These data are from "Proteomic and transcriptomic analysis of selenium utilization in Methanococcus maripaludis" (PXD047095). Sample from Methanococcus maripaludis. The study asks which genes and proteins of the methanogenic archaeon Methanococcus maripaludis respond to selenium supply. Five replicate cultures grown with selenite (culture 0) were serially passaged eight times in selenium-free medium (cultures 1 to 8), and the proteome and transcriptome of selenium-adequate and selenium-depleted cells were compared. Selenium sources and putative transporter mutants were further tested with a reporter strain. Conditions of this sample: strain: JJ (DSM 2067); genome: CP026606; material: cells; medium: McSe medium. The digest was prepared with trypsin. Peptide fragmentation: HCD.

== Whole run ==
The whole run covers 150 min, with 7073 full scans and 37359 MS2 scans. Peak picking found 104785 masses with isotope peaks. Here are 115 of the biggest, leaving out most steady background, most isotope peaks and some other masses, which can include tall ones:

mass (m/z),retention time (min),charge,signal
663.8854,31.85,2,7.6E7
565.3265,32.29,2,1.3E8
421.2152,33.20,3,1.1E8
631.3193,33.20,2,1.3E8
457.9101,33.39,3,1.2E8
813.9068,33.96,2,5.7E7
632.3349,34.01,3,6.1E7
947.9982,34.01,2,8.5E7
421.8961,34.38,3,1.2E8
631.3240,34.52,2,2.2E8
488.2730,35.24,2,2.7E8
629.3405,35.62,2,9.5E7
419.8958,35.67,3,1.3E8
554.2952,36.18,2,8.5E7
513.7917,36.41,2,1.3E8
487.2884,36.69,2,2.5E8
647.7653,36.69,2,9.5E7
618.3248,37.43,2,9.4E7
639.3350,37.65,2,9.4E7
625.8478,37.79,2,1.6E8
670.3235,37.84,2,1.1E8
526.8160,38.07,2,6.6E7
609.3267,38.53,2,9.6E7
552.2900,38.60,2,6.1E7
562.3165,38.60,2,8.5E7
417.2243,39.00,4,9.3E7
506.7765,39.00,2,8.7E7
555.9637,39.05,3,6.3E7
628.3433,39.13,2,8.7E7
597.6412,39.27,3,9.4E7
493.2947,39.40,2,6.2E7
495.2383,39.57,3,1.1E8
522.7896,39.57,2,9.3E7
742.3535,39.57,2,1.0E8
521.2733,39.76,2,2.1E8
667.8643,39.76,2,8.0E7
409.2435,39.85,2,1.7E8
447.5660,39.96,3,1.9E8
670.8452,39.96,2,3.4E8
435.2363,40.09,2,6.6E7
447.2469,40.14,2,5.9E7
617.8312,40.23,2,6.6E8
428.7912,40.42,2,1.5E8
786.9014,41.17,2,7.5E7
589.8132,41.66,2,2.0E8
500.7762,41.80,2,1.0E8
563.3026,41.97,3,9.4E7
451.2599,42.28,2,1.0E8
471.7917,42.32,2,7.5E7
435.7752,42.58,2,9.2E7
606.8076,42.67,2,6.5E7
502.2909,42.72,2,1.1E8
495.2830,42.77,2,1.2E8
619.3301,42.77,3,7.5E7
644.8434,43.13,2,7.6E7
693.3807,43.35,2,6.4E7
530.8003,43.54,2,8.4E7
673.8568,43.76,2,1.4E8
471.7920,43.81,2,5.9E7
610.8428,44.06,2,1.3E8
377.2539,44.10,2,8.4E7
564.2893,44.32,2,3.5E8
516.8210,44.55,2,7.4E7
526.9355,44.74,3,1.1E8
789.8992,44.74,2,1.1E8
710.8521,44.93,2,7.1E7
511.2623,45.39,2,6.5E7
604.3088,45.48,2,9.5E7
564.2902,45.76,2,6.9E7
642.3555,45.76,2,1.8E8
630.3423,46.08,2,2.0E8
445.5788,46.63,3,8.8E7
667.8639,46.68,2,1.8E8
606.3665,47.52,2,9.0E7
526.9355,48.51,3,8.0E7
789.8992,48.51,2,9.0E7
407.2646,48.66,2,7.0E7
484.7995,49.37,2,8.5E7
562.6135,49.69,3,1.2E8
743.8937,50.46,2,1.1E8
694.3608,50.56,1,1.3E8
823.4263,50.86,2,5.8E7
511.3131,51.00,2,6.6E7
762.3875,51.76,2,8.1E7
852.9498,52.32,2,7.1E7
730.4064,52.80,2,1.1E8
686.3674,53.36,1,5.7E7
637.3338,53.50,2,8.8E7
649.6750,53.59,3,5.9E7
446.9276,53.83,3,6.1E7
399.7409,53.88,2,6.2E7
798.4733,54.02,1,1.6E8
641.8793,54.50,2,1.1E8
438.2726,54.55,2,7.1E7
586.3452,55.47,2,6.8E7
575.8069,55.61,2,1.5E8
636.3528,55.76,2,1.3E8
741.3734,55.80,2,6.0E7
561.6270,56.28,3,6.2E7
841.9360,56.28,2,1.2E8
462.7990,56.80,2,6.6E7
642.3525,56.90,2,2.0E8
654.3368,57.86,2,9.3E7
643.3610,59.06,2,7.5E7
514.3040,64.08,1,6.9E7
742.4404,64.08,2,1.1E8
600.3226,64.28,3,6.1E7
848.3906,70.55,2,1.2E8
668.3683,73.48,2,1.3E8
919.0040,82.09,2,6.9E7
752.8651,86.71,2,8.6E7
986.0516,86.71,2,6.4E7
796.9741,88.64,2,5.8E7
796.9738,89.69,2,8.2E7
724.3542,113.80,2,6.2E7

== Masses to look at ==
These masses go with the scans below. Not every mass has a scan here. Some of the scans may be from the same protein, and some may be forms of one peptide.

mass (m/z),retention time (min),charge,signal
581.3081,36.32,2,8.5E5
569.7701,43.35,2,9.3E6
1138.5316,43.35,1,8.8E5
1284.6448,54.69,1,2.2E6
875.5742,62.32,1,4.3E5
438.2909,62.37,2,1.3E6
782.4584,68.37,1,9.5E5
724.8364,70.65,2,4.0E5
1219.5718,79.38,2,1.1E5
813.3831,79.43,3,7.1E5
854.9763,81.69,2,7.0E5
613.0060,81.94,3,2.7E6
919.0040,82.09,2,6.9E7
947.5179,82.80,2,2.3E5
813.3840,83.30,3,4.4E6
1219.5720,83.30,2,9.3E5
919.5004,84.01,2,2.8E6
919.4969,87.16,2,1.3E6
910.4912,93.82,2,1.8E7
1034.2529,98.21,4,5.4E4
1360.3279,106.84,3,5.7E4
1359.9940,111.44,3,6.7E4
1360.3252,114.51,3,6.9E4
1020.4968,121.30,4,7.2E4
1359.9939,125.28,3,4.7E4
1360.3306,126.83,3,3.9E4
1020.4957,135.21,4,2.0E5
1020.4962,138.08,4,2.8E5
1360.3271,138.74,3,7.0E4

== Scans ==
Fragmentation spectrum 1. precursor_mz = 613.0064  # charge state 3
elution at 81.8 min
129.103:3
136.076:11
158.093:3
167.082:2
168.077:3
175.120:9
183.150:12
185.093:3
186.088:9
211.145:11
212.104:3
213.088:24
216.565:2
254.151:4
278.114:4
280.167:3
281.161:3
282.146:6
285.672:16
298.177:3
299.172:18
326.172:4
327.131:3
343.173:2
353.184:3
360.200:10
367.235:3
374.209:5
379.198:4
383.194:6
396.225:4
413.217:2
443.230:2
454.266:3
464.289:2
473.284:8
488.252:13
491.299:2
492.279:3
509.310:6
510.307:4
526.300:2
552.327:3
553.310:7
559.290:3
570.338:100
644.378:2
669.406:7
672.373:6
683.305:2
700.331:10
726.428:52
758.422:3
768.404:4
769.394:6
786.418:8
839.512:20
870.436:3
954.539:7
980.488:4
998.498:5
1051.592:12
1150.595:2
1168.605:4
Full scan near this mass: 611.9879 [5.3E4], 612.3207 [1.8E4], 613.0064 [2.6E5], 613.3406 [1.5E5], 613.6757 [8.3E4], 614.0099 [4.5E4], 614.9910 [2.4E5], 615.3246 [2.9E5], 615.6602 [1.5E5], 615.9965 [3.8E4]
Fragment ions:
m/z 175.120: y1
m/z 360.200: y3
m/z 473.284: y4
m/z 570.338: y5
m/z 285.672: y5^2
m/z 669.406: y6
m/z 726.428: y7
m/z 839.512: y8
m/z 954.539: y9
m/z 1051.592: y10
m/z 526.300: y10^2
m/z 186.088: b2
m/z 299.172: b3
m/z 396.225: b4
m/z 509.310: b5
m/z 672.373: b6
m/z 786.418: b7
m/z 998.498: b9
m/z 1168.605: b11
m/z 343.173: y3-NH3
m/z 553.310: y5-NH3
m/z 168.077: b2-H2O
m/z 281.161: b3-H2O
m/z 282.146: b3-NH3
m/z 379.198: b4-NH3
m/z 491.299: b5-H2O
m/z 492.279: b5-NH3
m/z 768.404: b7-H2O
m/z 769.394: b7-NH3
m/z 980.488: b9-H2O
m/z 1150.595: b11-H2O
m/z 158.093: a2
m/z 644.378: a6
m/z 758.422: a7
m/z 183.150: IP-CO internal
m/z 185.093: PD-CO internal
m/z 211.145: IP internal
m/z 212.104: NP internal
m/z 213.088: PD internal
m/z 254.151: GVP internal
m/z 278.114: YN internal
m/z 326.172: PDI internal
m/z 327.131: NPD internal
m/z 367.235: IGVP internal
m/z 374.209: PLY internal
m/z 383.194: PDIG internal
m/z 488.252: PLYN internal
m/z 700.331: PLYNPD internal
m/z 136.076: immonium Y
ID: QGIPLYNPDIGVPLGQR
Posterior probability: 0.99
Also possible: none in contention
From: Methyl-coenzyme M reductase subunit alpha (mcrA, A0A7J9PKB0)

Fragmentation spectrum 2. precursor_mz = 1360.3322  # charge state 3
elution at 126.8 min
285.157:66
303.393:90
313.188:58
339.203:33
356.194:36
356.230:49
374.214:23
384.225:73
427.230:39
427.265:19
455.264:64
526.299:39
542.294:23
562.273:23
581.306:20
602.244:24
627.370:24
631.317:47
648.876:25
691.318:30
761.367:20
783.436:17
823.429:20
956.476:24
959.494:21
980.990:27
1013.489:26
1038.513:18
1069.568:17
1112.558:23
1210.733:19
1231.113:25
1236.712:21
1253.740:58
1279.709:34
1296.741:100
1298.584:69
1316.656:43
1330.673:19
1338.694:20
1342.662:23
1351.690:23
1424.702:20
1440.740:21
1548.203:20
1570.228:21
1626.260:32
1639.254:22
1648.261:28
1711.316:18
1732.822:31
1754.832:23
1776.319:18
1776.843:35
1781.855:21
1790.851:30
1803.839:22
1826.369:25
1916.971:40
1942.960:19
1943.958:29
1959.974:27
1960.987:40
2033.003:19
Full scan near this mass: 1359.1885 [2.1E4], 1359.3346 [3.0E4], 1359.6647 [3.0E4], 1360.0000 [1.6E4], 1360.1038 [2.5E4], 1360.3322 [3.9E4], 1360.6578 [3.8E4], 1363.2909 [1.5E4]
Fragment ions:
m/z 562.273: y4
m/z 691.318: y5
m/z 956.476: y7
m/z 1916.971: y15
m/z 1648.261: y29^2
m/z 1776.843: y32^2
m/z 313.188: b4
m/z 384.225: b5
m/z 455.264: b6
m/z 526.299: b7
m/z 783.436: b10
m/z 1803.839: y33-NH3^2
m/z 356.230: a5
m/z 427.265: a6
m/z 285.157: AAAA internal
ID: AAVAAAASGISVC(cam)M(ox)ATGNSNAGVNGWYLSQLLHKEYHSR via the M+1 peak
Posterior probability: 0.90
Also possible: none in contention
From: a variant or close relative of Methyl-coenzyme M reductase subunit alpha (mcrA, A0A7J9PKB0)

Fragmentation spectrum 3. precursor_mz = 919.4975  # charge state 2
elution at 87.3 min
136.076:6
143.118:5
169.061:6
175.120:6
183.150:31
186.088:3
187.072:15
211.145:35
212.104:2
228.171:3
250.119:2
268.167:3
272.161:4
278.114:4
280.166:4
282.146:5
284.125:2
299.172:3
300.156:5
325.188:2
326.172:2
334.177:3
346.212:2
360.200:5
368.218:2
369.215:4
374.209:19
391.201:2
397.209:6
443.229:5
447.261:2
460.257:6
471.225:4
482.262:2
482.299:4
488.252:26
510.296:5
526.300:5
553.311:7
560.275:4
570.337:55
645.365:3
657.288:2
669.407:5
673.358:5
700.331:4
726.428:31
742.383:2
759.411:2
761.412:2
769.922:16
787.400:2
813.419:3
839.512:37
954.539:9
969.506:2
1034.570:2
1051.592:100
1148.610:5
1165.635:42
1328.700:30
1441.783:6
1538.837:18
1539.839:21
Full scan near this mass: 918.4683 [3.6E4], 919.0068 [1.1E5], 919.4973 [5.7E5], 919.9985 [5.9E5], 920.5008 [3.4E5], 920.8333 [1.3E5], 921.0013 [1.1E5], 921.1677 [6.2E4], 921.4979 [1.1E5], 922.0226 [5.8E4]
Against scan 1, this peptide measures about 0.98 Da heavier. Shared peaks include scan 1's y3, y5, y6, y7, y8, y9, y10 and y10^2. Moved by the same mass: that scan's b2 to 187.072, b3 to 300.156, b4 to 397.209, b5 to 510.296, b6 to 673.358.
Fragment ions:
m/z 175.120: y1
m/z 360.200: y3
m/z 570.337: y5
m/z 669.407: y6
m/z 726.428: y7
m/z 839.512: y8
m/z 954.539: y9
m/z 1051.592: y10
m/z 526.300: y10^2
m/z 1165.635: y11
m/z 1328.700: y12
m/z 1441.783: y13
m/z 1538.837: y14
m/z 769.922: y14^2
m/z 187.072: b2
m/z 300.156: b3
m/z 397.209: b4
m/z 510.296: b5
m/z 673.358: b6
m/z 787.400: b7
m/z 553.311: y5-NH3
m/z 1034.570: y10-NH3
m/z 1148.610: y11-NH3
m/z 761.412: y14-NH3^2
m/z 169.061: b2-H2O
m/z 282.146: b3-H2O
m/z 272.161: a3
m/z 369.215: a4
m/z 482.299: a5
m/z 645.365: a6
m/z 759.411: a7
m/z 183.150: IP-CO internal
m/z 186.088: GQ internal
m/z 211.145: IP internal
m/z 212.104: NP internal
m/z 250.119: YN-CO internal
m/z 268.167: GIP internal
m/z 278.114: YN internal
m/z 299.172: LGQ internal
m/z 326.172: PDI internal
m/z 374.209: PLY internal
m/z 391.201: LYN internal
m/z 482.262: PDIGV internal
m/z 488.252: PLYN internal
m/z 700.331: PLYNPD internal
m/z 136.076: immonium Y
m/z 1539.839: y14 13C
ID: Q(deam)GIPLYNPDIGVPLGQR
Posterior probability: 0.99
Also possible: none in contention
From: Methyl-coenzyme M reductase subunit alpha (mcrA, A0A7J9PKB0)

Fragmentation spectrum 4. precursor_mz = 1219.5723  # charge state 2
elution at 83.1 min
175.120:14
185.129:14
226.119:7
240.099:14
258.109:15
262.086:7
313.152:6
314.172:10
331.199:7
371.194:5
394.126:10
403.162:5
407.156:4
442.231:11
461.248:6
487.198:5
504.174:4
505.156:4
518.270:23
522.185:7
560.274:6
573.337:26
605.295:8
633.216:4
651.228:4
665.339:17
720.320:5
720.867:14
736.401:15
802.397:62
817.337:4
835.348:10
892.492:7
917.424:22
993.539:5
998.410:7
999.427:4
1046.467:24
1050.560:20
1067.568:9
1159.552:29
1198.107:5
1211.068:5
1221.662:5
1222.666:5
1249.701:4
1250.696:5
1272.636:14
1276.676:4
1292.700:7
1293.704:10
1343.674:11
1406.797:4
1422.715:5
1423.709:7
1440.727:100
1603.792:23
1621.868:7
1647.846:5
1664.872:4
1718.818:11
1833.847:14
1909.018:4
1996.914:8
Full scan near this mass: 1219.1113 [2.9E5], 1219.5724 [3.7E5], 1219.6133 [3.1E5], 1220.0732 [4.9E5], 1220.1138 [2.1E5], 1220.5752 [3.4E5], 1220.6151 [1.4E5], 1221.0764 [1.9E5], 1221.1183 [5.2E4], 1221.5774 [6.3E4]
Fragment ions:
m/z 175.120: y1
m/z 665.339: y12^2
m/z 1718.818: y15
m/z 1833.847: y16
m/z 917.424: y16^2
m/z 1996.914: y17
m/z 185.129: b2
m/z 314.172: b3
m/z 442.231: b4
m/z 605.295: b5
m/z 720.320: b6
m/z 1211.068: precursor-NH3^2
ID: ALEQYDEYPALLEDHFGGSQR
Posterior probability: 0.85
Also possible: none in contention
From: a variant or close relative of Methyl-coenzyme M reductase subunit alpha (mcrA, A0A7J9PKB0)

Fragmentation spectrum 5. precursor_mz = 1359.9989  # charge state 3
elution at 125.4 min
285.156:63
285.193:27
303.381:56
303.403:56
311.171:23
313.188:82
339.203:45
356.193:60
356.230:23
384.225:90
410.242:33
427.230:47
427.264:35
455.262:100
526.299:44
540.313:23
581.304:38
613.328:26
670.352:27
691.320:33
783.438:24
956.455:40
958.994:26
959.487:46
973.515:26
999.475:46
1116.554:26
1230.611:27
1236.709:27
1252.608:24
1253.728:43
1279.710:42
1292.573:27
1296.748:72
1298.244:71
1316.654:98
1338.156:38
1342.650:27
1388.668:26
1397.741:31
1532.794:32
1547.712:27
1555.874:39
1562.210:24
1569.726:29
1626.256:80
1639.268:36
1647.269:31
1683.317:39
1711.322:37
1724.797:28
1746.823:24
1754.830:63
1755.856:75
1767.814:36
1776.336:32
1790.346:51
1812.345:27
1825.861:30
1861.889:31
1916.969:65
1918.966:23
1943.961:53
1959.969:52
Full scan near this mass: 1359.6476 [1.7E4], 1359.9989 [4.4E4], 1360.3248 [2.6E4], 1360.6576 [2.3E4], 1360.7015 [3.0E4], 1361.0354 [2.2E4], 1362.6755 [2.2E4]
Fragment ions:
m/z 691.320: y5
m/z 1397.741: y11
m/z 1916.969: y15
m/z 958.994: y15^2
m/z 313.188: b4
m/z 384.225: b5
m/z 455.262: b6
m/z 526.299: b7
m/z 613.328: b8
m/z 670.352: b9
m/z 783.438: b10
m/z 1639.268: y29-H2O^2
m/z 285.193: a4
m/z 356.230: a5
m/z 427.264: a6
m/z 285.156: AAAA internal
m/z 959.487: y15^2 13C
ID: AAVAAAASGISVC(cam)M(ox)ATGNSNAGVNGWYLSQLLHKEYHSR
Posterior probability: 0.90
Also possible: none in contention
From: a variant or close relative of Methyl-coenzyme M reductase subunit alpha (mcrA, A0A7J9PKB0)

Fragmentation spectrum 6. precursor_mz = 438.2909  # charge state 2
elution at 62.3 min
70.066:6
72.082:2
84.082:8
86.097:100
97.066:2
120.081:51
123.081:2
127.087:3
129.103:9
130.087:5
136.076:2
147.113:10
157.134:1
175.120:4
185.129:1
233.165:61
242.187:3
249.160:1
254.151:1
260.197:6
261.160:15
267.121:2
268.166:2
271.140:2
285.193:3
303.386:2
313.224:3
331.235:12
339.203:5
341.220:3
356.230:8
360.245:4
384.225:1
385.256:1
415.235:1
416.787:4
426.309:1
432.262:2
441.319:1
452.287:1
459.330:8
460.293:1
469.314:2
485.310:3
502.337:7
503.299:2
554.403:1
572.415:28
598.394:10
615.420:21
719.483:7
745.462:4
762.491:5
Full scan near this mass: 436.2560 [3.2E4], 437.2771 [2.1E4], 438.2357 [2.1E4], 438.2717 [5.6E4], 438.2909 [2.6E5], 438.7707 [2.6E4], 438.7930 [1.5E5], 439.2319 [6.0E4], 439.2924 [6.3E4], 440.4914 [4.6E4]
Fragment ions:
m/z 147.113: y1
m/z 260.197: y2
m/z 331.235: y3
m/z 502.337: y4
m/z 615.420: y5
m/z 762.491: y6
m/z 261.160: b2
m/z 129.103: y1-H2O
m/z 130.087: y1-NH3
m/z 242.187: y2-H2O
m/z 313.224: y3-H2O
m/z 485.310: y4-NH3
m/z 598.394: y5-NH3
m/z 745.462: y6-NH3
m/z 356.230: b3-H2O
m/z 233.165: a2
m/z 157.134: AL-CO internal
m/z 185.129: AL internal
m/z 285.193: LK(carb) internal
m/z 432.262: FLK(carb) internal
m/z 469.314: LK(carb)AL internal
m/z 503.299: FLK(carb)A internal
m/z 84.082: immonium K-NH3
m/z 86.097: immonium L/I
m/z 120.081: immonium F
ID: LFLK(carb)ALK
Posterior probability: 0.90
Also possible: none in contention
From: Methyl-coenzyme M reductase subunit alpha (mcrA, A0A7J9PKB0)

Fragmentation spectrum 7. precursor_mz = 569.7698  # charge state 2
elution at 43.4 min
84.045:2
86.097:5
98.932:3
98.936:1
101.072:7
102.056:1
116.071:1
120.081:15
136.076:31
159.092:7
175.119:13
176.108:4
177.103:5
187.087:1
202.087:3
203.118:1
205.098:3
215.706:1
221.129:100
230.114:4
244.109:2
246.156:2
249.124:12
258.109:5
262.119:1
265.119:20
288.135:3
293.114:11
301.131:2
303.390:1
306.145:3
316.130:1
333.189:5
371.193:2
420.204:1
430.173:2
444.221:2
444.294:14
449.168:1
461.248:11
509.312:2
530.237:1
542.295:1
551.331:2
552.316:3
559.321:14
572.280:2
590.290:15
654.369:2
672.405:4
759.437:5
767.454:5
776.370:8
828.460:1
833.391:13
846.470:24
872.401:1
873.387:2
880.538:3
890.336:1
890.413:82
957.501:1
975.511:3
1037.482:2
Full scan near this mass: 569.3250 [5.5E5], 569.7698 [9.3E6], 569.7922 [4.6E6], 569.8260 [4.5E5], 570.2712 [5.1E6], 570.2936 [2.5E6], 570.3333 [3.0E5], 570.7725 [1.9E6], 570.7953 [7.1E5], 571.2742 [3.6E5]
Fragment ions:
m/z 175.119: y1
m/z 246.156: y2
m/z 333.189: y3
m/z 461.248: y4
m/z 590.290: y5
m/z 776.370: y6
m/z 833.391: y7
m/z 890.413: y8
m/z 1037.482: y9
m/z 249.124: b2
m/z 306.145: b3
m/z 444.221: y4-NH3
m/z 572.280: y5-H2O
m/z 872.401: y8-H2O
m/z 873.387: y8-NH3
m/z 288.135: b3-H2O
m/z 221.129: a2
m/z 177.103: FG-CO internal
m/z 205.098: FG internal
m/z 230.114: EQ-CO internal
m/z 244.109: GW internal
m/z 258.109: EQ internal
m/z 262.119: FGG internal
m/z 301.131: GGW internal
m/z 316.130: WE internal
m/z 430.173: GGWE internal
m/z 84.045: immonium E-H2O
m/z 101.072: immonium Q
m/z 102.056: immonium E
m/z 120.081: immonium F
m/z 159.092: immonium W
ID: TFGGWEQSAR
Posterior probability: 0.99
Also possible: none in contention
From: Methyl-coenzyme M reductase subunit alpha (mcrA, A0A7J9PKB0)

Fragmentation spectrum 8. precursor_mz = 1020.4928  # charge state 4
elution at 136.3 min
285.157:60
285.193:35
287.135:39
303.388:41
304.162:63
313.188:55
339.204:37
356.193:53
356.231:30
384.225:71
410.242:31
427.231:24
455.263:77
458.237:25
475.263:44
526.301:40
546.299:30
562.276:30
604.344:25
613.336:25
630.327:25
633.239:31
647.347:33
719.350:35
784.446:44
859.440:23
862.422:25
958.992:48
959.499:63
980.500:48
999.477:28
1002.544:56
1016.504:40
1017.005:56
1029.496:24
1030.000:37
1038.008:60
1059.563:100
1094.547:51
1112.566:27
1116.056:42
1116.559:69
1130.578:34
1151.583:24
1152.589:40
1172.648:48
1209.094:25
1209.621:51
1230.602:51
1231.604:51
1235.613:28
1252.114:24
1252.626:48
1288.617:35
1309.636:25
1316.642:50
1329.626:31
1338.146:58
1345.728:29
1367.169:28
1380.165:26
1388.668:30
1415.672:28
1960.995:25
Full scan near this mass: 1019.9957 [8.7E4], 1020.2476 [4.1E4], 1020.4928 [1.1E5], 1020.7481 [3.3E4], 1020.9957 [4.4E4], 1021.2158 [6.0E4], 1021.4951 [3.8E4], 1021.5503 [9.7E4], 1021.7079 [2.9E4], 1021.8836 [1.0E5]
Relative to scan 5, this peptide measures about 0.97 Da heavier. Shared peaks include that scan's b4, b5, b6, b7, b8 and y15^2.
Fragment ions:
m/z 562.276: y4
m/z 958.992: y15^2
m/z 1016.504: y16^2
m/z 1094.547: y18^2
m/z 1230.602: y21^2
m/z 313.188: b4
m/z 384.225: b5
m/z 455.263: b6
m/z 526.301: b7
m/z 613.336: b8
m/z 647.347: y10-NH3^2
m/z 1329.626: b15-H2O
m/z 285.193: a4
m/z 356.231: a5
m/z 285.157: AAAA internal
m/z 287.135: AASG internal
m/z 959.499: y15^2 13C
m/z 1017.005: y16^2 13C
ID: AAVAAAASGISVC(cam)M(ox)ATGNSNAGVN(deam)GWYLSQLLHKEYHSR
Posterior probability: 0.85
Also possible: none in contention
From: a variant or close relative of Methyl-coenzyme M reductase subunit alpha (mcrA, A0A7J9PKB0)

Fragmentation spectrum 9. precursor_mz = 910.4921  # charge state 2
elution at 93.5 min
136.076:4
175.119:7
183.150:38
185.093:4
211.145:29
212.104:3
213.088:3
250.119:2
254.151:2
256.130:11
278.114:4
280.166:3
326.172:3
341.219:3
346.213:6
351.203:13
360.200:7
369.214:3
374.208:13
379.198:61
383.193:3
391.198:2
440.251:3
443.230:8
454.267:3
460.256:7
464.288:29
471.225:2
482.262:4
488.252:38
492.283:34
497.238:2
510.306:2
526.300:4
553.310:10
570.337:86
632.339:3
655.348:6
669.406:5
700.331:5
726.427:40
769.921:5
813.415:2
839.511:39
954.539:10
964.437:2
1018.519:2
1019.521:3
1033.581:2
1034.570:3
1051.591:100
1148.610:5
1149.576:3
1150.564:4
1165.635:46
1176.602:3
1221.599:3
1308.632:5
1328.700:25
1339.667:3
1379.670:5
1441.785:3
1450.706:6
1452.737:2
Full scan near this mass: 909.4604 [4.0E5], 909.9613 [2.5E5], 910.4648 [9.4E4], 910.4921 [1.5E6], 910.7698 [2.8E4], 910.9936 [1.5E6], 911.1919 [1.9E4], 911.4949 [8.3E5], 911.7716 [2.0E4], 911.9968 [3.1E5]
Against scan 1, the neutral mass is about 17.03 Da lighter. The peaks in common include scan 1's y3, y5, y6, y7, y8, y9, y10 and y10^2. Shifted by that mass: scan 1's b4 to 379.198, b5 to 492.283, b6 to 655.348.
Fragment ions:
m/z 175.119: y1
m/z 360.200: y3
m/z 570.337: y5
m/z 669.406: y6
m/z 726.427: y7
m/z 839.511: y8
m/z 954.539: y9
m/z 1051.591: y10
m/z 526.300: y10^2
m/z 1165.635: y11
m/z 1328.700: y12
m/z 1441.785: y13
m/z 769.921: y14^2
m/z 379.198: b4
m/z 492.283: b5
m/z 655.348: b6
m/z 553.310: y5-NH3
m/z 1033.581: y10-H2O
m/z 1034.570: y10-NH3
m/z 1148.610: y11-NH3
m/z 964.437: b9-NH3
m/z 254.151: a3
m/z 351.203: a4
m/z 464.288: a5
m/z 183.150: IP-CO internal
m/z 211.145: IP internal
m/z 212.104: NP internal
m/z 213.088: PD internal
m/z 250.119: YN-CO internal
m/z 278.114: YN internal
m/z 326.172: PDI internal
m/z 374.208: PLY internal
m/z 383.193: PDIG internal
m/z 391.198: LYN internal
m/z 482.262: PDIGV internal
m/z 488.252: PLYN internal
m/z 700.331: PLYNPD internal
m/z 136.076: immonium Y
ID: (pyro)-QGIPLYNPDIGVPLGQR
Posterior probability: 0.99
Also possible: none in contention
From: Methyl-coenzyme M reductase subunit alpha (mcrA, A0A7J9PKB0)
Apparently also in the isolation window: SPAIAASAMATLDELSGGR [z=2] - b2 185.093, b3 256.130, b4 369.214, b5 440.251, y10 1018.519

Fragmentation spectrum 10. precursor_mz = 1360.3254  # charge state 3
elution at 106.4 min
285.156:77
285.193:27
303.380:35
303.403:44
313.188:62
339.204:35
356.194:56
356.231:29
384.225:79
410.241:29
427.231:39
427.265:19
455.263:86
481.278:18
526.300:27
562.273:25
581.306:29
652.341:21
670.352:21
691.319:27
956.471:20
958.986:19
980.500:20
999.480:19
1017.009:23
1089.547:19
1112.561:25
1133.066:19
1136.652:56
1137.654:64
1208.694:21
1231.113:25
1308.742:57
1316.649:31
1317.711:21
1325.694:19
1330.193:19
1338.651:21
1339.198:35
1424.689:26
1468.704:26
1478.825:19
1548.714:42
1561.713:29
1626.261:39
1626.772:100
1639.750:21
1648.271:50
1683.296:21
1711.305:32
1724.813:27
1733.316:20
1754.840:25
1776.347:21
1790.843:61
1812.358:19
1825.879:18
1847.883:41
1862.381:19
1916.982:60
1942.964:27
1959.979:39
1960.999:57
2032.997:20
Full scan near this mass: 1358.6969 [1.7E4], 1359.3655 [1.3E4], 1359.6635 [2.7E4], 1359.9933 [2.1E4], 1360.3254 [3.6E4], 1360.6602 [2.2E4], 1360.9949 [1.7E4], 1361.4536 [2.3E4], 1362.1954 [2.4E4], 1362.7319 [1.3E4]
Fragment ions:
m/z 562.273: y4
m/z 691.319: y5
m/z 956.471: y7
m/z 1916.982: y15
m/z 958.986: y15^2
m/z 1648.271: y29^2
m/z 1733.316: y31^2
m/z 1812.358: y33^2
m/z 1847.883: y34^2
m/z 313.188: b4
m/z 384.225: b5
m/z 455.263: b6
m/z 526.300: b7
m/z 670.352: b9
m/z 1639.750: y29-NH3^2
m/z 1724.813: y31-NH3^2
m/z 652.341: b9-H2O
m/z 285.193: a4
m/z 356.231: a5
m/z 427.265: a6
m/z 285.156: AAAA internal
ID: AAVAAAASGISVC(cam)M(ox)ATGNSNAGVNGWYLSQLLHKEYHSR via the M+1 peak
Posterior probability: 0.85
Also possible: AAVAAAASGISVC(cam)M(ox)ATGNSNAGVN(deam)GWYLSQLLHKEYHSR (confidence 0.05)
From: a variant or close relative of Methyl-coenzyme M reductase subunit alpha (mcrA, A0A7J9PKB0)

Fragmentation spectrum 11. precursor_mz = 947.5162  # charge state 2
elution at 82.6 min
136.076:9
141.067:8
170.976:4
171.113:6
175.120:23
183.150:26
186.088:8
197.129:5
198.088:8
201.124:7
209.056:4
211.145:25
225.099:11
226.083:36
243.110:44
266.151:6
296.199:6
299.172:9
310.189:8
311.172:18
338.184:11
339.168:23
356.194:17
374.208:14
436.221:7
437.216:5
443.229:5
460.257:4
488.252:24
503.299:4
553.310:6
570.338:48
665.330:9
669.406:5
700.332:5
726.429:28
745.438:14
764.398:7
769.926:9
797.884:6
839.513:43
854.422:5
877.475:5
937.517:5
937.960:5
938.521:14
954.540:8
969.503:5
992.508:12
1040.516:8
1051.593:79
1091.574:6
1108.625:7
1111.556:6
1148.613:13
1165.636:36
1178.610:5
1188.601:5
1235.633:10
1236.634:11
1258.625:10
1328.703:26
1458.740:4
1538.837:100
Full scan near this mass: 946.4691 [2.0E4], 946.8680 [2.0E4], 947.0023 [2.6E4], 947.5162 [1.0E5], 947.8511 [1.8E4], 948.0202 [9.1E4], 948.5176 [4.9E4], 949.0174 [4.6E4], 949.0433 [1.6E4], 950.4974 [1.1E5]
Against scan 1, the neutral mass is about 57.02 Da heavier. Shared peaks include that scan's y1, y5, y6, y7, y8, y9 and y10. Shifted by that mass: scan 1's b2 to 243.110, b3 to 356.194.
Fragment ions:
m/z 175.120: y1
m/z 570.338: y5
m/z 669.406: y6
m/z 726.429: y7
m/z 839.513: y8
m/z 954.540: y9
m/z 1051.593: y10
m/z 1165.636: y11
m/z 1328.703: y12
m/z 1538.837: y14
m/z 769.926: y14^2
m/z 186.088: b1
m/z 243.110: b2
m/z 356.194: b3
m/z 553.310: y5-NH3
m/z 937.517: y9-NH3
m/z 1148.613: y11-NH3
m/z 225.099: b2-H2O
m/z 226.083: b2-NH3
m/z 338.184: b3-H2O
m/z 339.168: b3-NH3
m/z 436.221: b4-NH3
m/z 171.113: GI internal
m/z 183.150: IP-CO internal
m/z 197.129: VP internal
m/z 211.145: IP internal
m/z 299.172: LGQ internal
m/z 374.208: PLY internal
m/z 488.252: PLYN internal
m/z 700.332: PLYNPD internal
m/z 136.076: immonium Y
ID: (cam)-QGIPLYNPDIGVPLGQR
Posterior probability: 0.75
Also possible: none in contention
From: Methyl-coenzyme M reductase subunit alpha (mcrA, A0A7J9PKB0), if the peptide is right

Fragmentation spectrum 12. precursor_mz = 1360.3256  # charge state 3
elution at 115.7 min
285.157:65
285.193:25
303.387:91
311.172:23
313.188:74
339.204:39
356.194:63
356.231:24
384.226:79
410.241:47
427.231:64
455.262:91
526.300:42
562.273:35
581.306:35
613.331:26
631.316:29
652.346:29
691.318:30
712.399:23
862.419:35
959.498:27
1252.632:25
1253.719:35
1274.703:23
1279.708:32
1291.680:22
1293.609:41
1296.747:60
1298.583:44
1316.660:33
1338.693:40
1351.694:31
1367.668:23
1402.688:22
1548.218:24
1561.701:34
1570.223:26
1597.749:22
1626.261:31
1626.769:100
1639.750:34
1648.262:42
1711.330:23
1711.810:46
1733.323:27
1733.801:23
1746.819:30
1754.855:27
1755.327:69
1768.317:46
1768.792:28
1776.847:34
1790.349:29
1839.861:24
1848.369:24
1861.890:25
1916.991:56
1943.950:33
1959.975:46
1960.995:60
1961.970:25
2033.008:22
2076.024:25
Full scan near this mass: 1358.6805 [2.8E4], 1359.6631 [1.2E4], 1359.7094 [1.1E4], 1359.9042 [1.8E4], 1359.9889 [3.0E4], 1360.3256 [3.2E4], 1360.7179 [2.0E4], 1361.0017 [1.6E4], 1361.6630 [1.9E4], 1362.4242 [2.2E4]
Fragment ions:
m/z 562.273: y4
m/z 691.318: y5
m/z 1916.991: y15
m/z 1733.801: y31^2
m/z 1848.369: y34^2
m/z 313.188: b4
m/z 384.226: b5
m/z 455.262: b6
m/z 526.300: b7
m/z 613.331: b8
m/z 1639.750: y29-H2O^2
m/z 1768.317: y32-H2O^2
m/z 1839.861: y34-NH3^2
m/z 652.346: b9-H2O
m/z 285.193: a4
m/z 356.231: a5
m/z 285.157: AAAA internal
ID: AAVAAAASGISVC(cam)M(ox)ATGNSNAGVN(deam)GWYLSQLLHKEYHSR
Posterior probability: 0.35
Also possible: AAVAAAASGISVC(cam)M(ox)ATGNSNAGVNGWYLSQLLHKEYHSR via the M+1 peak (confidence 0.05)
From: a variant or close relative of Methyl-coenzyme M reductase subunit alpha (mcrA, A0A7J9PKB0), if the peptide is right

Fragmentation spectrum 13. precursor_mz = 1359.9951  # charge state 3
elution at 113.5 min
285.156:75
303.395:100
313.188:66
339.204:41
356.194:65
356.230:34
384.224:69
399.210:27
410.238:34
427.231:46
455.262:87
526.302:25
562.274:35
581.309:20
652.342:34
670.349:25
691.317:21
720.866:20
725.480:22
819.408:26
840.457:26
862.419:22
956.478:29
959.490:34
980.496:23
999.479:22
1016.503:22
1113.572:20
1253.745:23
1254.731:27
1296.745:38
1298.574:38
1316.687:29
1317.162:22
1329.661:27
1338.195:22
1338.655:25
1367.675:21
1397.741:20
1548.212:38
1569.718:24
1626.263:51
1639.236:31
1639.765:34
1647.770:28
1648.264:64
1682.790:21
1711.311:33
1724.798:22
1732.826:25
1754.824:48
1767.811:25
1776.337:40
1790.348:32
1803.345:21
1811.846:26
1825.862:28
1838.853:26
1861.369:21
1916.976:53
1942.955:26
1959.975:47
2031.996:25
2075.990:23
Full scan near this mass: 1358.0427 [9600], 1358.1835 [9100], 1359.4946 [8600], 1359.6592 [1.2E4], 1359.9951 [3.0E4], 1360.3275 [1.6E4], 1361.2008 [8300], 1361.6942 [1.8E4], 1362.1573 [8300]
Same precursor as scan 5, but 12 min earlier. The peaks in common include scan 5's b4, b5, b6, b7, b9, y5, y11 and y15.
Fragment ions:
m/z 399.210: y3
m/z 562.274: y4
m/z 691.317: y5
m/z 819.408: y6
m/z 956.478: y7
m/z 1397.741: y11
m/z 1916.976: y15
m/z 1648.264: y29^2
m/z 313.188: b4
m/z 384.224: b5
m/z 455.262: b6
m/z 526.302: b7
m/z 670.349: b9
m/z 1639.765: y29-NH3^2
m/z 1724.798: y31-NH3^2
m/z 1803.345: y33-H2O^2
m/z 1838.853: y34-H2O^2
m/z 652.342: b9-H2O
m/z 356.230: a5
m/z 1338.655: precursor-CH4SO^3
m/z 285.156: AAAA internal
ID: AAVAAAASGISVC(cam)M(ox)ATGNSNAGVNGWYLSQLLHKEYHSR
Posterior probability: 0.90
Also possible: none in contention
From: a variant or close relative of Methyl-coenzyme M reductase subunit alpha (mcrA, A0A7J9PKB0)

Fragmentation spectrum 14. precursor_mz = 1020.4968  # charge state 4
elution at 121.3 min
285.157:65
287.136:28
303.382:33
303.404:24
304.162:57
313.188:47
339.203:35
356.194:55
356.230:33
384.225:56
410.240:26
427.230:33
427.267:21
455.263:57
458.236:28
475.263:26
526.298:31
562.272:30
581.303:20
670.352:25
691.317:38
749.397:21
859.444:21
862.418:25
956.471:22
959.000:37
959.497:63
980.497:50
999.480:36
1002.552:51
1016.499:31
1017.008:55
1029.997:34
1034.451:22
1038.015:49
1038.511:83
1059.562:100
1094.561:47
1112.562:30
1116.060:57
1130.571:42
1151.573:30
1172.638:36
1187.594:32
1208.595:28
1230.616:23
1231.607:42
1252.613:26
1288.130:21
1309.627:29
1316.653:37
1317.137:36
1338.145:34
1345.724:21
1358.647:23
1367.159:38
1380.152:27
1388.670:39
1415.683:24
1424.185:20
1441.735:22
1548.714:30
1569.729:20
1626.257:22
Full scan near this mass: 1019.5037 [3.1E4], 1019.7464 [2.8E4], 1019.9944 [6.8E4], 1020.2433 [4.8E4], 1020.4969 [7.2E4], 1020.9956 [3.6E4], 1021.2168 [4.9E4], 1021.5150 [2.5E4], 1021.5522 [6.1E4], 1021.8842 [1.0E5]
The same precursor as scan 8, but 15 min earlier. Recurring here: scan 8's b5, b6, b7, y4, y15^2, y16^2, y18^2 and y21^2.
Fragment ions:
m/z 562.272: y4
m/z 691.317: y5
m/z 956.471: y7
m/z 959.000: y15^2
m/z 1016.499: y16^2
m/z 1094.561: y18^2
m/z 1230.616: y21^2
m/z 313.188: b4
m/z 384.225: b5
m/z 455.263: b6
m/z 526.298: b7
m/z 670.352: b9
m/z 356.230: a5
m/z 427.267: a6
m/z 959.497: y15^2 13C
m/z 1017.008: y16^2 13C
ID: AAVAAAASGISVC(cam)M(ox)ATGNSNAGVN(deam)GWYLSQLLHKEYHSR
Posterior probability: 0.85
Also possible: AAVAAAASGISVC(cam)M(ox)ATGNSNAGVNGWYLSQ(deam)LLHKEYHSR (confidence 0.05)
From: a variant or close relative of Methyl-coenzyme M reductase subunit alpha (mcrA, A0A7J9PKB0)

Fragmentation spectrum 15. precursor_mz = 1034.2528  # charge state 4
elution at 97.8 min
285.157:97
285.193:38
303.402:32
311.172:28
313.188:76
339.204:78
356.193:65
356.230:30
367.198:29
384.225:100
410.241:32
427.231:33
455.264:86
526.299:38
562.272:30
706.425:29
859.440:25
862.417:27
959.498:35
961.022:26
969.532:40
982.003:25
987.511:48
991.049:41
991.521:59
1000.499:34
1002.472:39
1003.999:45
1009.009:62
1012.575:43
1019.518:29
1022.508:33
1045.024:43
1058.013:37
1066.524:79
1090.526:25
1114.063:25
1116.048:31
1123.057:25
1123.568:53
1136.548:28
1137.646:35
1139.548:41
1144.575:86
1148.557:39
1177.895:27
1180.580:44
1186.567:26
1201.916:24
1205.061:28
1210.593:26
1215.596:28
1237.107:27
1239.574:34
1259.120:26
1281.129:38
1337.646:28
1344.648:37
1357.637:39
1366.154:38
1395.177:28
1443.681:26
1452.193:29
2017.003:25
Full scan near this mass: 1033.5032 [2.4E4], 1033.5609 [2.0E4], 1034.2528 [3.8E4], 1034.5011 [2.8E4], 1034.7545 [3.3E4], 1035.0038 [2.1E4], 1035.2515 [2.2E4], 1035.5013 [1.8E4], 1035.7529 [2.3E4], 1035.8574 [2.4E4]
Fragment ions:
m/z 562.272: y4
m/z 1002.472: y26^3
m/z 313.188: b4
m/z 384.225: b5
m/z 455.264: b6
m/z 526.299: b7
m/z 969.532: b12
m/z 1148.557: b34^3
m/z 1123.568: y8-H2O
m/z 285.193: a4
m/z 356.230: a5
ID: AAVAAAASGISVC(cam)MATGNSNAGVNGWYLSQLLHK(lac)EYHSR
Posterior probability: 0.25
Also possible: none in contention
From: a variant or close relative of Methyl-coenzyme M reductase subunit alpha (mcrA, A0A7J9PKB0), if the peptide is right

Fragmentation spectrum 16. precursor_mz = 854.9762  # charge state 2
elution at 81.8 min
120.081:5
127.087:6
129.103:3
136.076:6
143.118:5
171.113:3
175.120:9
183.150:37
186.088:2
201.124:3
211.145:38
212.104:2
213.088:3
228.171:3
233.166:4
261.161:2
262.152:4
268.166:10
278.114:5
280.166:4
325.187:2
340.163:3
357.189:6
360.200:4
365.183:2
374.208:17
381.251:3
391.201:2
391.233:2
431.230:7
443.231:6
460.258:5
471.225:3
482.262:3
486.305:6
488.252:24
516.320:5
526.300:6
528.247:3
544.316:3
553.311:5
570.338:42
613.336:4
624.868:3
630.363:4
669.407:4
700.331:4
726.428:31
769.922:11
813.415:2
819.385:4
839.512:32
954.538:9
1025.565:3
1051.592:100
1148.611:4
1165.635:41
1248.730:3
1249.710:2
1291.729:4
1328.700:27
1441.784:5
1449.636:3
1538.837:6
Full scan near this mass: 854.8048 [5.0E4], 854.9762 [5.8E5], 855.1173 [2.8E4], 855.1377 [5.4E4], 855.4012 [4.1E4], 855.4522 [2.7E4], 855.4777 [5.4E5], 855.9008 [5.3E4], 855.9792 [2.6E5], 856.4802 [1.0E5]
Relative to scan 1, the neutral mass is about 128.06 Da lighter. Recurring here: scan 1's y3, y5, y6, y7, y8, y9, y10 and y10^2. Moved by the same mass: scan 1's b3 to 171.113 (b2 here), b4 to 268.166 (b3 here), b5 to 381.251 (b4 here), b6 to 544.316 (b5 here).
Fragment ions:
m/z 175.120: y1
m/z 360.200: y3
m/z 570.338: y5
m/z 669.407: y6
m/z 726.428: y7
m/z 839.512: y8
m/z 954.538: y9
m/z 1051.592: y10
m/z 526.300: y10^2
m/z 1165.635: y11
m/z 1328.700: y12
m/z 1441.784: y13
m/z 1538.837: y14
m/z 769.922: y14^2
m/z 171.113: b2
m/z 268.166: b3
m/z 381.251: b4
m/z 544.316: b5
m/z 553.311: y5-NH3
m/z 1148.611: y11-NH3
m/z 143.118: a2
m/z 516.320: a5
m/z 183.150: IP-CO internal
m/z 186.088: GQ internal
m/z 211.145: IP internal
m/z 212.104: NP internal
m/z 213.088: PD internal
m/z 278.114: YN internal
m/z 374.208: PLY internal
m/z 391.201: LYN internal
m/z 482.262: PDIGV internal
m/z 488.252: PLYN internal
m/z 700.331: PLYNPD internal
m/z 136.076: immonium Y
ID: GIPLYNPDIGVPLGQR
Posterior probability: 0.99
Also possible: none in contention
From: Methyl-coenzyme M reductase subunit alpha (mcrA, A0A7J9PKB0)

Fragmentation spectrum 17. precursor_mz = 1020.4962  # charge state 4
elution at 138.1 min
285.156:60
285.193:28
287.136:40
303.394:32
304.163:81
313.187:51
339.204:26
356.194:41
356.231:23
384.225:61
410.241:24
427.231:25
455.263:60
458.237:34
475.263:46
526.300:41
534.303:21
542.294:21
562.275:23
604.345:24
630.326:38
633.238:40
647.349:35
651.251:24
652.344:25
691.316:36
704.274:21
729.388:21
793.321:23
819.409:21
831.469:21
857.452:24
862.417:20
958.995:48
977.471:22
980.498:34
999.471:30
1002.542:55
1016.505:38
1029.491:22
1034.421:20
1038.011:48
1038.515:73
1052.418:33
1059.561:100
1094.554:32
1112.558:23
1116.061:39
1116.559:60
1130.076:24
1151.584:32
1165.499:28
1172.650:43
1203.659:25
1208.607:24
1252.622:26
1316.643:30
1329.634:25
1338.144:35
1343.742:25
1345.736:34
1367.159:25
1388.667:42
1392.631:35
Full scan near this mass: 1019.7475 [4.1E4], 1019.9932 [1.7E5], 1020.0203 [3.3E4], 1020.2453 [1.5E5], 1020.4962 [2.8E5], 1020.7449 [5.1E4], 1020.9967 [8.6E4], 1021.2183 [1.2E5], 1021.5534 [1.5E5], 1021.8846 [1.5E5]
The same precursor as scan 14, but 17 min later. Shared peaks include scan 14's b5, b6, b7, y4, y5, y15^2, y16^2 and y18^2.
Fragment ions:
m/z 562.275: y4
m/z 691.316: y5
m/z 819.409: y6
m/z 958.995: y15^2
m/z 1016.505: y16^2
m/z 1094.554: y18^2
m/z 1130.076: y19^2
m/z 313.187: b4
m/z 384.225: b5
m/z 455.263: b6
m/z 526.300: b7
m/z 652.344: b9-H2O
m/z 1329.634: b15-H2O
m/z 285.193: a4
m/z 356.231: a5
m/z 285.156: AAAA internal
m/z 287.136: AASG internal
ID: AAVAAAASGISVC(cam)M(ox)ATGNSNAGVN(deam)GWYLSQLLHKEYHSR
Posterior probability: 0.90
Also possible: none in contention
From: a variant or close relative of Methyl-coenzyme M reductase subunit alpha (mcrA, A0A7J9PKB0)

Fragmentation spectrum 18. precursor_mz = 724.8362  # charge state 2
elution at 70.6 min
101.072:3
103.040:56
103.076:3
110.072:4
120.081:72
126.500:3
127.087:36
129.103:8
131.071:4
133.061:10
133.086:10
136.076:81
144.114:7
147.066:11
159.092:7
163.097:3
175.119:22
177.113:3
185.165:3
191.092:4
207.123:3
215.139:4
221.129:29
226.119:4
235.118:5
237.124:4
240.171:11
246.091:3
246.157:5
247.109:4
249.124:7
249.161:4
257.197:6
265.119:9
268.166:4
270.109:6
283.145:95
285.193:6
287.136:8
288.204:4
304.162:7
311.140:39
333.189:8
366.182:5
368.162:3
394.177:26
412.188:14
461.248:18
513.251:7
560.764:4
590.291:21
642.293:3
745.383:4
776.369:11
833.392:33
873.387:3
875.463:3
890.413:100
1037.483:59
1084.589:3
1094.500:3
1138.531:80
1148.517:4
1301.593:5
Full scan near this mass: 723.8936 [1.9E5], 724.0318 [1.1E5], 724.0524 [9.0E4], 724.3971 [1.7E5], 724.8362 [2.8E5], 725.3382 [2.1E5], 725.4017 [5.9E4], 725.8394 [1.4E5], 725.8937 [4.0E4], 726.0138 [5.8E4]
Relative to scan 7, the neutral mass is about 310.13 Da heavier. The peaks in common include that scan's y2, y3, y4, y5, y6, y7, y8 and y9.
Fragment ions:
m/z 175.119: y1
m/z 246.157: y2
m/z 333.189: y3
m/z 461.248: y4
m/z 590.291: y5
m/z 776.369: y6
m/z 833.392: y7
m/z 890.413: y8
m/z 1037.483: y9
m/z 1138.531: y10
m/z 1301.593: y11
m/z 311.140: b2
m/z 412.188: b3
m/z 873.387: y8-NH3
m/z 560.764: y10-H2O^2
m/z 642.293: y11-H2O^2
m/z 394.177: b3-H2O
m/z 283.145: a2
m/z 221.129: TF-CO internal
m/z 237.124: YT-CO internal
m/z 247.109: YT-H2O internal
m/z 249.124: TF internal
m/z 265.119: YT internal
m/z 287.136: QSA internal
m/z 101.072: immonium Q
m/z 120.081: immonium F
m/z 136.076: immonium Y
m/z 159.092: immonium W
ID: FYTFGGWEQSAR
Posterior probability: 0.99
Also possible: none in contention
From: Methyl-coenzyme M reductase subunit alpha (mcrA, A0A7J9PKB0)

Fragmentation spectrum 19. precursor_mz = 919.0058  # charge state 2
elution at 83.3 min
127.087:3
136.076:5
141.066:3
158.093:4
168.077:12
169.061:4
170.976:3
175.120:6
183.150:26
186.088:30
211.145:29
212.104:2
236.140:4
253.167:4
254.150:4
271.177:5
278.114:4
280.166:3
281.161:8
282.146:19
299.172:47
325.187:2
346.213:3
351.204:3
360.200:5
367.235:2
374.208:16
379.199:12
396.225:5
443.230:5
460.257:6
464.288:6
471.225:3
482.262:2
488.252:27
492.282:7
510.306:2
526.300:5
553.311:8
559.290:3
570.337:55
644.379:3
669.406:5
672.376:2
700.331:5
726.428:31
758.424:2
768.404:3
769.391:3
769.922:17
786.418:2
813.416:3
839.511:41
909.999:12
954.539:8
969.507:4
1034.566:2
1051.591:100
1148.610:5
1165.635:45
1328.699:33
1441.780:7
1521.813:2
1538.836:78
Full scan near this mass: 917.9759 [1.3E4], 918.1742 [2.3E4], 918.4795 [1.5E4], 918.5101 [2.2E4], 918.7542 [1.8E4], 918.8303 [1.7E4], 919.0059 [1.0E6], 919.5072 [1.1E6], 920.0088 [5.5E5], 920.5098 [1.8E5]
Same neutral mass as scan 1, at another charge. Shared peaks include that scan's y3, y5, y6, y7, y8, y9, y10 and y10^2.
Fragment ions:
m/z 175.120: y1
m/z 360.200: y3
m/z 570.337: y5
m/z 669.406: y6
m/z 726.428: y7
m/z 839.511: y8
m/z 954.539: y9
m/z 1051.591: y10
m/z 526.300: y10^2
m/z 1165.635: y11
m/z 1328.699: y12
m/z 1441.780: y13
m/z 1538.836: y14
m/z 769.922: y14^2
m/z 186.088: b2
m/z 299.172: b3
m/z 396.225: b4
m/z 672.376: b6
m/z 786.418: b7
m/z 553.311: y5-NH3
m/z 1034.566: y10-NH3
m/z 1148.610: y11-NH3
m/z 1521.813: y14-NH3
m/z 168.077: b2-H2O
m/z 169.061: b2-NH3
m/z 281.161: b3-H2O
m/z 282.146: b3-NH3
m/z 379.199: b4-NH3
m/z 492.282: b5-NH3
m/z 768.404: b7-H2O
m/z 769.391: b7-NH3
m/z 158.093: a2
m/z 271.177: a3
m/z 644.379: a6
m/z 758.424: a7
m/z 909.999: precursor-H2O^2
m/z 183.150: IP-CO internal
m/z 211.145: IP internal
m/z 212.104: NP internal
m/z 254.150: GVP internal
m/z 278.114: YN internal
m/z 367.235: IGVP internal
m/z 374.208: PLY internal
m/z 482.262: PDIGV internal
m/z 488.252: PLYN internal
m/z 700.331: PLYNPD internal
m/z 136.076: immonium Y
ID: QGIPLYNPDIGVPLGQR
Posterior probability: 0.99
Also possible: none in contention
From: Methyl-coenzyme M reductase subunit alpha (mcrA, A0A7J9PKB0)

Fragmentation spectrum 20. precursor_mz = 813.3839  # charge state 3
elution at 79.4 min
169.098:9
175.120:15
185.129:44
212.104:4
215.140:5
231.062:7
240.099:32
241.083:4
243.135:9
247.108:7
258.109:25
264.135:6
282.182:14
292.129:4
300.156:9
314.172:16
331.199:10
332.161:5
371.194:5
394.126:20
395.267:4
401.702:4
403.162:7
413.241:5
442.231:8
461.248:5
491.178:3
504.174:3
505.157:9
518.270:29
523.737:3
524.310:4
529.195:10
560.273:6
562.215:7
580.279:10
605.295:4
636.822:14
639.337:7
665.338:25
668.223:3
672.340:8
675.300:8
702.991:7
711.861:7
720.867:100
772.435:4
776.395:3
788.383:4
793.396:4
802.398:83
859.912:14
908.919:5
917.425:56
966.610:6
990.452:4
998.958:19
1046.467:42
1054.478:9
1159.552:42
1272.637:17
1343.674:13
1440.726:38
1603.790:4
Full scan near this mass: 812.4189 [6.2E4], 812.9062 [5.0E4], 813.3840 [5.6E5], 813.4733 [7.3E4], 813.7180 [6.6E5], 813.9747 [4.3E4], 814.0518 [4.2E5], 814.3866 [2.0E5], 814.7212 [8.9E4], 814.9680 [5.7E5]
Same neutral mass as scan 4, at another charge, but 4 min earlier. Recurring here: scan 4's b2, b3, b4, b5, y1, y12^2 and y16^2.
Fragment ions:
m/z 175.120: y1
m/z 788.383: y7
m/z 665.338: y12^2
m/z 859.912: y15^2
m/z 917.425: y16^2
m/z 998.958: y17^2
m/z 185.129: b2
m/z 314.172: b3
m/z 442.231: b4
m/z 605.295: b5
m/z 908.919: y16-NH3^2
m/z 990.452: y17-NH3^2
m/z 1054.478: y18-NH3^2
m/z 282.182: PAL internal
m/z 332.161: YPA internal
m/z 371.194: LEQ internal
m/z 395.267: PALL internal
m/z 524.310: PALLE internal
m/z 639.337: PALLED internal
ID: ALEQYDEYPALLEDHFGGSQR
Posterior probability: 0.90
Also possible: none in contention
From: a variant or close relative of Methyl-coenzyme M reductase subunit alpha (mcrA, A0A7J9PKB0)

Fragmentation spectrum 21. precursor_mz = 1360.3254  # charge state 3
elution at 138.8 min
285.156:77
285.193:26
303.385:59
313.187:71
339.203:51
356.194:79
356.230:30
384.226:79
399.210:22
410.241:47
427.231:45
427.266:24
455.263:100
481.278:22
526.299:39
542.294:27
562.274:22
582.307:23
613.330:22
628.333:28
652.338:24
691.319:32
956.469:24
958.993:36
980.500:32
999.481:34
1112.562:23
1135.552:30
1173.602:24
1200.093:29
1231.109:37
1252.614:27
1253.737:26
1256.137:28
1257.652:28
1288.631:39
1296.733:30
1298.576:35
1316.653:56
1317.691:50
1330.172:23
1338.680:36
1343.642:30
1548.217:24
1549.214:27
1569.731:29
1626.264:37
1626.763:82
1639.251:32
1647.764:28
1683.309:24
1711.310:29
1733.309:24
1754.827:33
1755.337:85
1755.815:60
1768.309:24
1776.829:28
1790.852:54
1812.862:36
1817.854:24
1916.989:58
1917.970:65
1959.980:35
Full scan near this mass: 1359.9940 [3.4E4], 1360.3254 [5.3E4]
The same neutral mass as scan 17, at another charge. The peaks in common include that scan's b4, b5, b6, b7, y4, y5 and y15^2.
Fragment ions:
m/z 399.210: y3
m/z 562.274: y4
m/z 691.319: y5
m/z 956.469: y7
m/z 1916.989: y15
m/z 958.993: y15^2
m/z 1812.862: y33^2
m/z 313.187: b4
m/z 384.226: b5
m/z 455.263: b6
m/z 526.299: b7
m/z 613.330: b8
m/z 1768.309: y32-H2O^2
m/z 652.338: b9-H2O
m/z 285.193: a4
m/z 356.230: a5
m/z 427.266: a6
m/z 285.156: AAAA internal
ID: AAVAAAASGISVC(cam)M(ox)ATGNSNAGVN(deam)GWYLSQLLHKEYHSR
Posterior probability: 0.85
Also possible: none in contention
From: a variant or close relative of Methyl-coenzyme M reductase subunit alpha (mcrA, A0A7J9PKB0)

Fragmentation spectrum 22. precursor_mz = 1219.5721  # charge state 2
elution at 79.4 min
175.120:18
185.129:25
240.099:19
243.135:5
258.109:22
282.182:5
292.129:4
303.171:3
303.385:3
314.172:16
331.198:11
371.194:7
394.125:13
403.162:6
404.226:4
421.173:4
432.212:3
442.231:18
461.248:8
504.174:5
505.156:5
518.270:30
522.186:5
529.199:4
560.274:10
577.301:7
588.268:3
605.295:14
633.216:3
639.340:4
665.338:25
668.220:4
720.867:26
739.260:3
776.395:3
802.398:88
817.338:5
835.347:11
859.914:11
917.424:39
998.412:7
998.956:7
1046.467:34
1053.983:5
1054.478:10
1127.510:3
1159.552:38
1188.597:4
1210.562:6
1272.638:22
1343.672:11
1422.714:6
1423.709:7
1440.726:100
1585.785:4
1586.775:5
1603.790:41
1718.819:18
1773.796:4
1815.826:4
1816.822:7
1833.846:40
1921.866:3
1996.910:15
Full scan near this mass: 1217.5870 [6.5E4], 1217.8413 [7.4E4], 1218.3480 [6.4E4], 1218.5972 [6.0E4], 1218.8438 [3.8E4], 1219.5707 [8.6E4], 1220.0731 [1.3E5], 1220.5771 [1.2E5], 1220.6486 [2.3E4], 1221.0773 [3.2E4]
The same neutral mass as scan 20, at another charge and at about the same time. Recurring here: scan 20's b3, b4, b5, y1, y12^2, y15^2, y16^2 and y17^2.
Fragment ions:
m/z 175.120: y1
m/z 665.338: y12^2
m/z 1718.819: y15
m/z 859.914: y15^2
m/z 1833.846: y16
m/z 917.424: y16^2
m/z 1996.910: y17
m/z 998.956: y17^2
m/z 1127.510: y19^2
m/z 185.129: b2
m/z 314.172: b3
m/z 442.231: b4
m/z 605.295: b5
m/z 1815.826: y16-H2O
m/z 1816.822: y16-NH3
m/z 1053.983: y18-H2O^2
m/z 1054.478: y18-NH3^2
m/z 588.268: b5-NH3
m/z 577.301: a5
m/z 1210.562: precursor-H2O^2
m/z 282.182: PAL internal
m/z 371.194: LEQ internal
m/z 403.162: EQY-H2O internal
m/z 421.173: EQY internal
m/z 639.340: PALLED internal
ID: ALEQYDEYPALLEDHFGGSQR
Posterior probability: 0.85
Also possible: none in contention
From: a variant or close relative of Methyl-coenzyme M reductase subunit alpha (mcrA, A0A7J9PKB0)

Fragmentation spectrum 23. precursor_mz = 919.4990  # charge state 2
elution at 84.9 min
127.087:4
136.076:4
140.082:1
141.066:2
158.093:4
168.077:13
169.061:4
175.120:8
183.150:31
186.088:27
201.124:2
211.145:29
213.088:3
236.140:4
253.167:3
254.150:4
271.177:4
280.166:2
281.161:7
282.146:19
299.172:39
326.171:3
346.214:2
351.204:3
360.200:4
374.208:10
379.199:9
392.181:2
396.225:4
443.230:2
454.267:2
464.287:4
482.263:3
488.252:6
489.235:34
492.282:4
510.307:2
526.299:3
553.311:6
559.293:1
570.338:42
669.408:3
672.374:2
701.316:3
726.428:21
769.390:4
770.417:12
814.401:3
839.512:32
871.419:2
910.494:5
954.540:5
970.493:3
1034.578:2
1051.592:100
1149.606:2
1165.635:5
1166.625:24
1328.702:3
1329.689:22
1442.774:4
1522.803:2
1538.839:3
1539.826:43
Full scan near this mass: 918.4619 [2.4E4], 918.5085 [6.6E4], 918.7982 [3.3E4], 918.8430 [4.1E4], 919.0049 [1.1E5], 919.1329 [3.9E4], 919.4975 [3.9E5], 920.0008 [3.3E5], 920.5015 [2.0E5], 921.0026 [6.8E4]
Same precursor as scan 3, but 2 min earlier. A modification may sit on another residue here, which would move the fragments between the two sites. Recurring here: that scan's y3, y5, y6, y7, y8, y9, y10 and y10^2.
Fragment ions:
m/z 175.120: y1
m/z 360.200: y3
m/z 570.338: y5
m/z 669.408: y6
m/z 726.428: y7
m/z 839.512: y8
m/z 954.540: y9
m/z 1051.592: y10
m/z 526.299: y10^2
m/z 1166.625: y11
m/z 1329.689: y12
m/z 1442.774: y13
m/z 1539.826: y14
m/z 770.417: y14^2
m/z 186.088: b2
m/z 299.172: b3
m/z 396.225: b4
m/z 672.374: b6
m/z 553.311: y5-NH3
m/z 1522.803: y14-NH3
m/z 168.077: b2-H2O
m/z 169.061: b2-NH3
m/z 281.161: b3-H2O
m/z 282.146: b3-NH3
m/z 379.199: b4-NH3
m/z 492.282: b5-NH3
m/z 769.390: b7-H2O
m/z 158.093: a2
m/z 271.177: a3
m/z 910.494: precursor-H2O^2
m/z 183.150: IP-CO internal
m/z 211.145: IP internal
m/z 213.088: N(deam)P internal
m/z 254.150: GVP internal
m/z 326.171: PDI internal
m/z 374.208: PLY internal
m/z 392.181: LYN(deam) internal
m/z 482.263: PDIGV internal
m/z 489.235: PLYN(deam) internal
m/z 701.316: PLYN(deam)PD internal
m/z 136.076: immonium Y
ID: QGIPLYN(deam)PDIGVPLGQR
Posterior probability: 0.99
Also possible: none in contention
From: Methyl-coenzyme M reductase subunit alpha (mcrA, A0A7J9PKB0)

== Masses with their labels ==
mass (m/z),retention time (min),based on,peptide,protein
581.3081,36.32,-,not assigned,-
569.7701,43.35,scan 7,TFGGWEQSAR,mcrA
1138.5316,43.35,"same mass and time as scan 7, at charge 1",TFGGWEQSAR,mcrA
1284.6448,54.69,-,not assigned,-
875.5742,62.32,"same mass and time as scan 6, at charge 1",LFLK(carb)ALK,mcrA
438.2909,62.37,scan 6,LFLK(carb)ALK,mcrA
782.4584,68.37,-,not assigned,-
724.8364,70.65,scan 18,FYTFGGWEQSAR,mcrA
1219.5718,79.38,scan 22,ALEQYDEYPALLEDHFGGSQR,a variant or close relative of mcrA
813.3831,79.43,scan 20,ALEQYDEYPALLEDHFGGSQR,a variant or close relative of mcrA
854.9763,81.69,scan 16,GIPLYNPDIGVPLGQR,mcrA
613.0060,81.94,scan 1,QGIPLYNPDIGVPLGQR,mcrA
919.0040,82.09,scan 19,QGIPLYNPDIGVPLGQR,mcrA
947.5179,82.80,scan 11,(cam)-QGIPLYNPDIGVPLGQR (uncertain),"mcrA, if the peptide is right"
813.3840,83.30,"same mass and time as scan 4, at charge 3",ALEQYDEYPALLEDHFGGSQR,a variant or close relative of mcrA
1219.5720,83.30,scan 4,ALEQYDEYPALLEDHFGGSQR,a variant or close relative of mcrA
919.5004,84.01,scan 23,QGIPLYN(deam)PDIGVPLGQR,mcrA
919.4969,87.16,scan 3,Q(deam)GIPLYNPDIGVPLGQR,mcrA
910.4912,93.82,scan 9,(pyro)-QGIPLYNPDIGVPLGQR,mcrA
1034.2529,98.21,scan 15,AAVAAAASGISVC(cam)MATGNSNAGVNGWYLSQLLHK(lac)EYHSR (only a guess),"a variant or close relative of mcrA, if the peptide is right"
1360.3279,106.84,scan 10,AAVAAAASGISVC(cam)M(ox)ATGNSNAGVNGWYLSQLLHKEYHSR via the M+1 peak,a variant or close relative of mcrA
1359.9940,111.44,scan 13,AAVAAAASGISVC(cam)M(ox)ATGNSNAGVNGWYLSQLLHKEYHSR,a variant or close relative of mcrA
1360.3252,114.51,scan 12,AAVAAAASGISVC(cam)M(ox)ATGNSNAGVN(deam)GWYLSQLLHKEYHSR (only a guess),"a variant or close relative of mcrA, if the peptide is right"
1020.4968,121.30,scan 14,AAVAAAASGISVC(cam)M(ox)ATGNSNAGVN(deam)GWYLSQLLHKEYHSR (site uncertain),a variant or close relative of mcrA
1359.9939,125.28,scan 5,AAVAAAASGISVC(cam)M(ox)ATGNSNAGVNGWYLSQLLHKEYHSR,a variant or close relative of mcrA
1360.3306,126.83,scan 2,AAVAAAASGISVC(cam)M(ox)ATGNSNAGVNGWYLSQLLHKEYHSR via the M+1 peak,a variant or close relative of mcrA
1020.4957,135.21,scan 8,AAVAAAASGISVC(cam)M(ox)ATGNSNAGVN(deam)GWYLSQLLHKEYHSR,a variant or close relative of mcrA
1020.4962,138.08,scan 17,AAVAAAASGISVC(cam)M(ox)ATGNSNAGVN(deam)GWYLSQLLHKEYHSR,a variant or close relative of mcrA
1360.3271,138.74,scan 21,AAVAAAASGISVC(cam)M(ox)ATGNSNAGVN(deam)GWYLSQLLHKEYHSR,a variant or close relative of mcrA

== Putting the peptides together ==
- Scans 1, 2, 3, 4, 5, 6, 7, 8, 9, 10, 13, 14, 16, 17, 18, 19, 20, 21, 22 and 23: 7 peptides of Methyl-coenzyme M reductase subunit alpha (mcrA, A0A7J9PKB0) or of its close relatives. Scans 11, 12 and 15 may belong here too.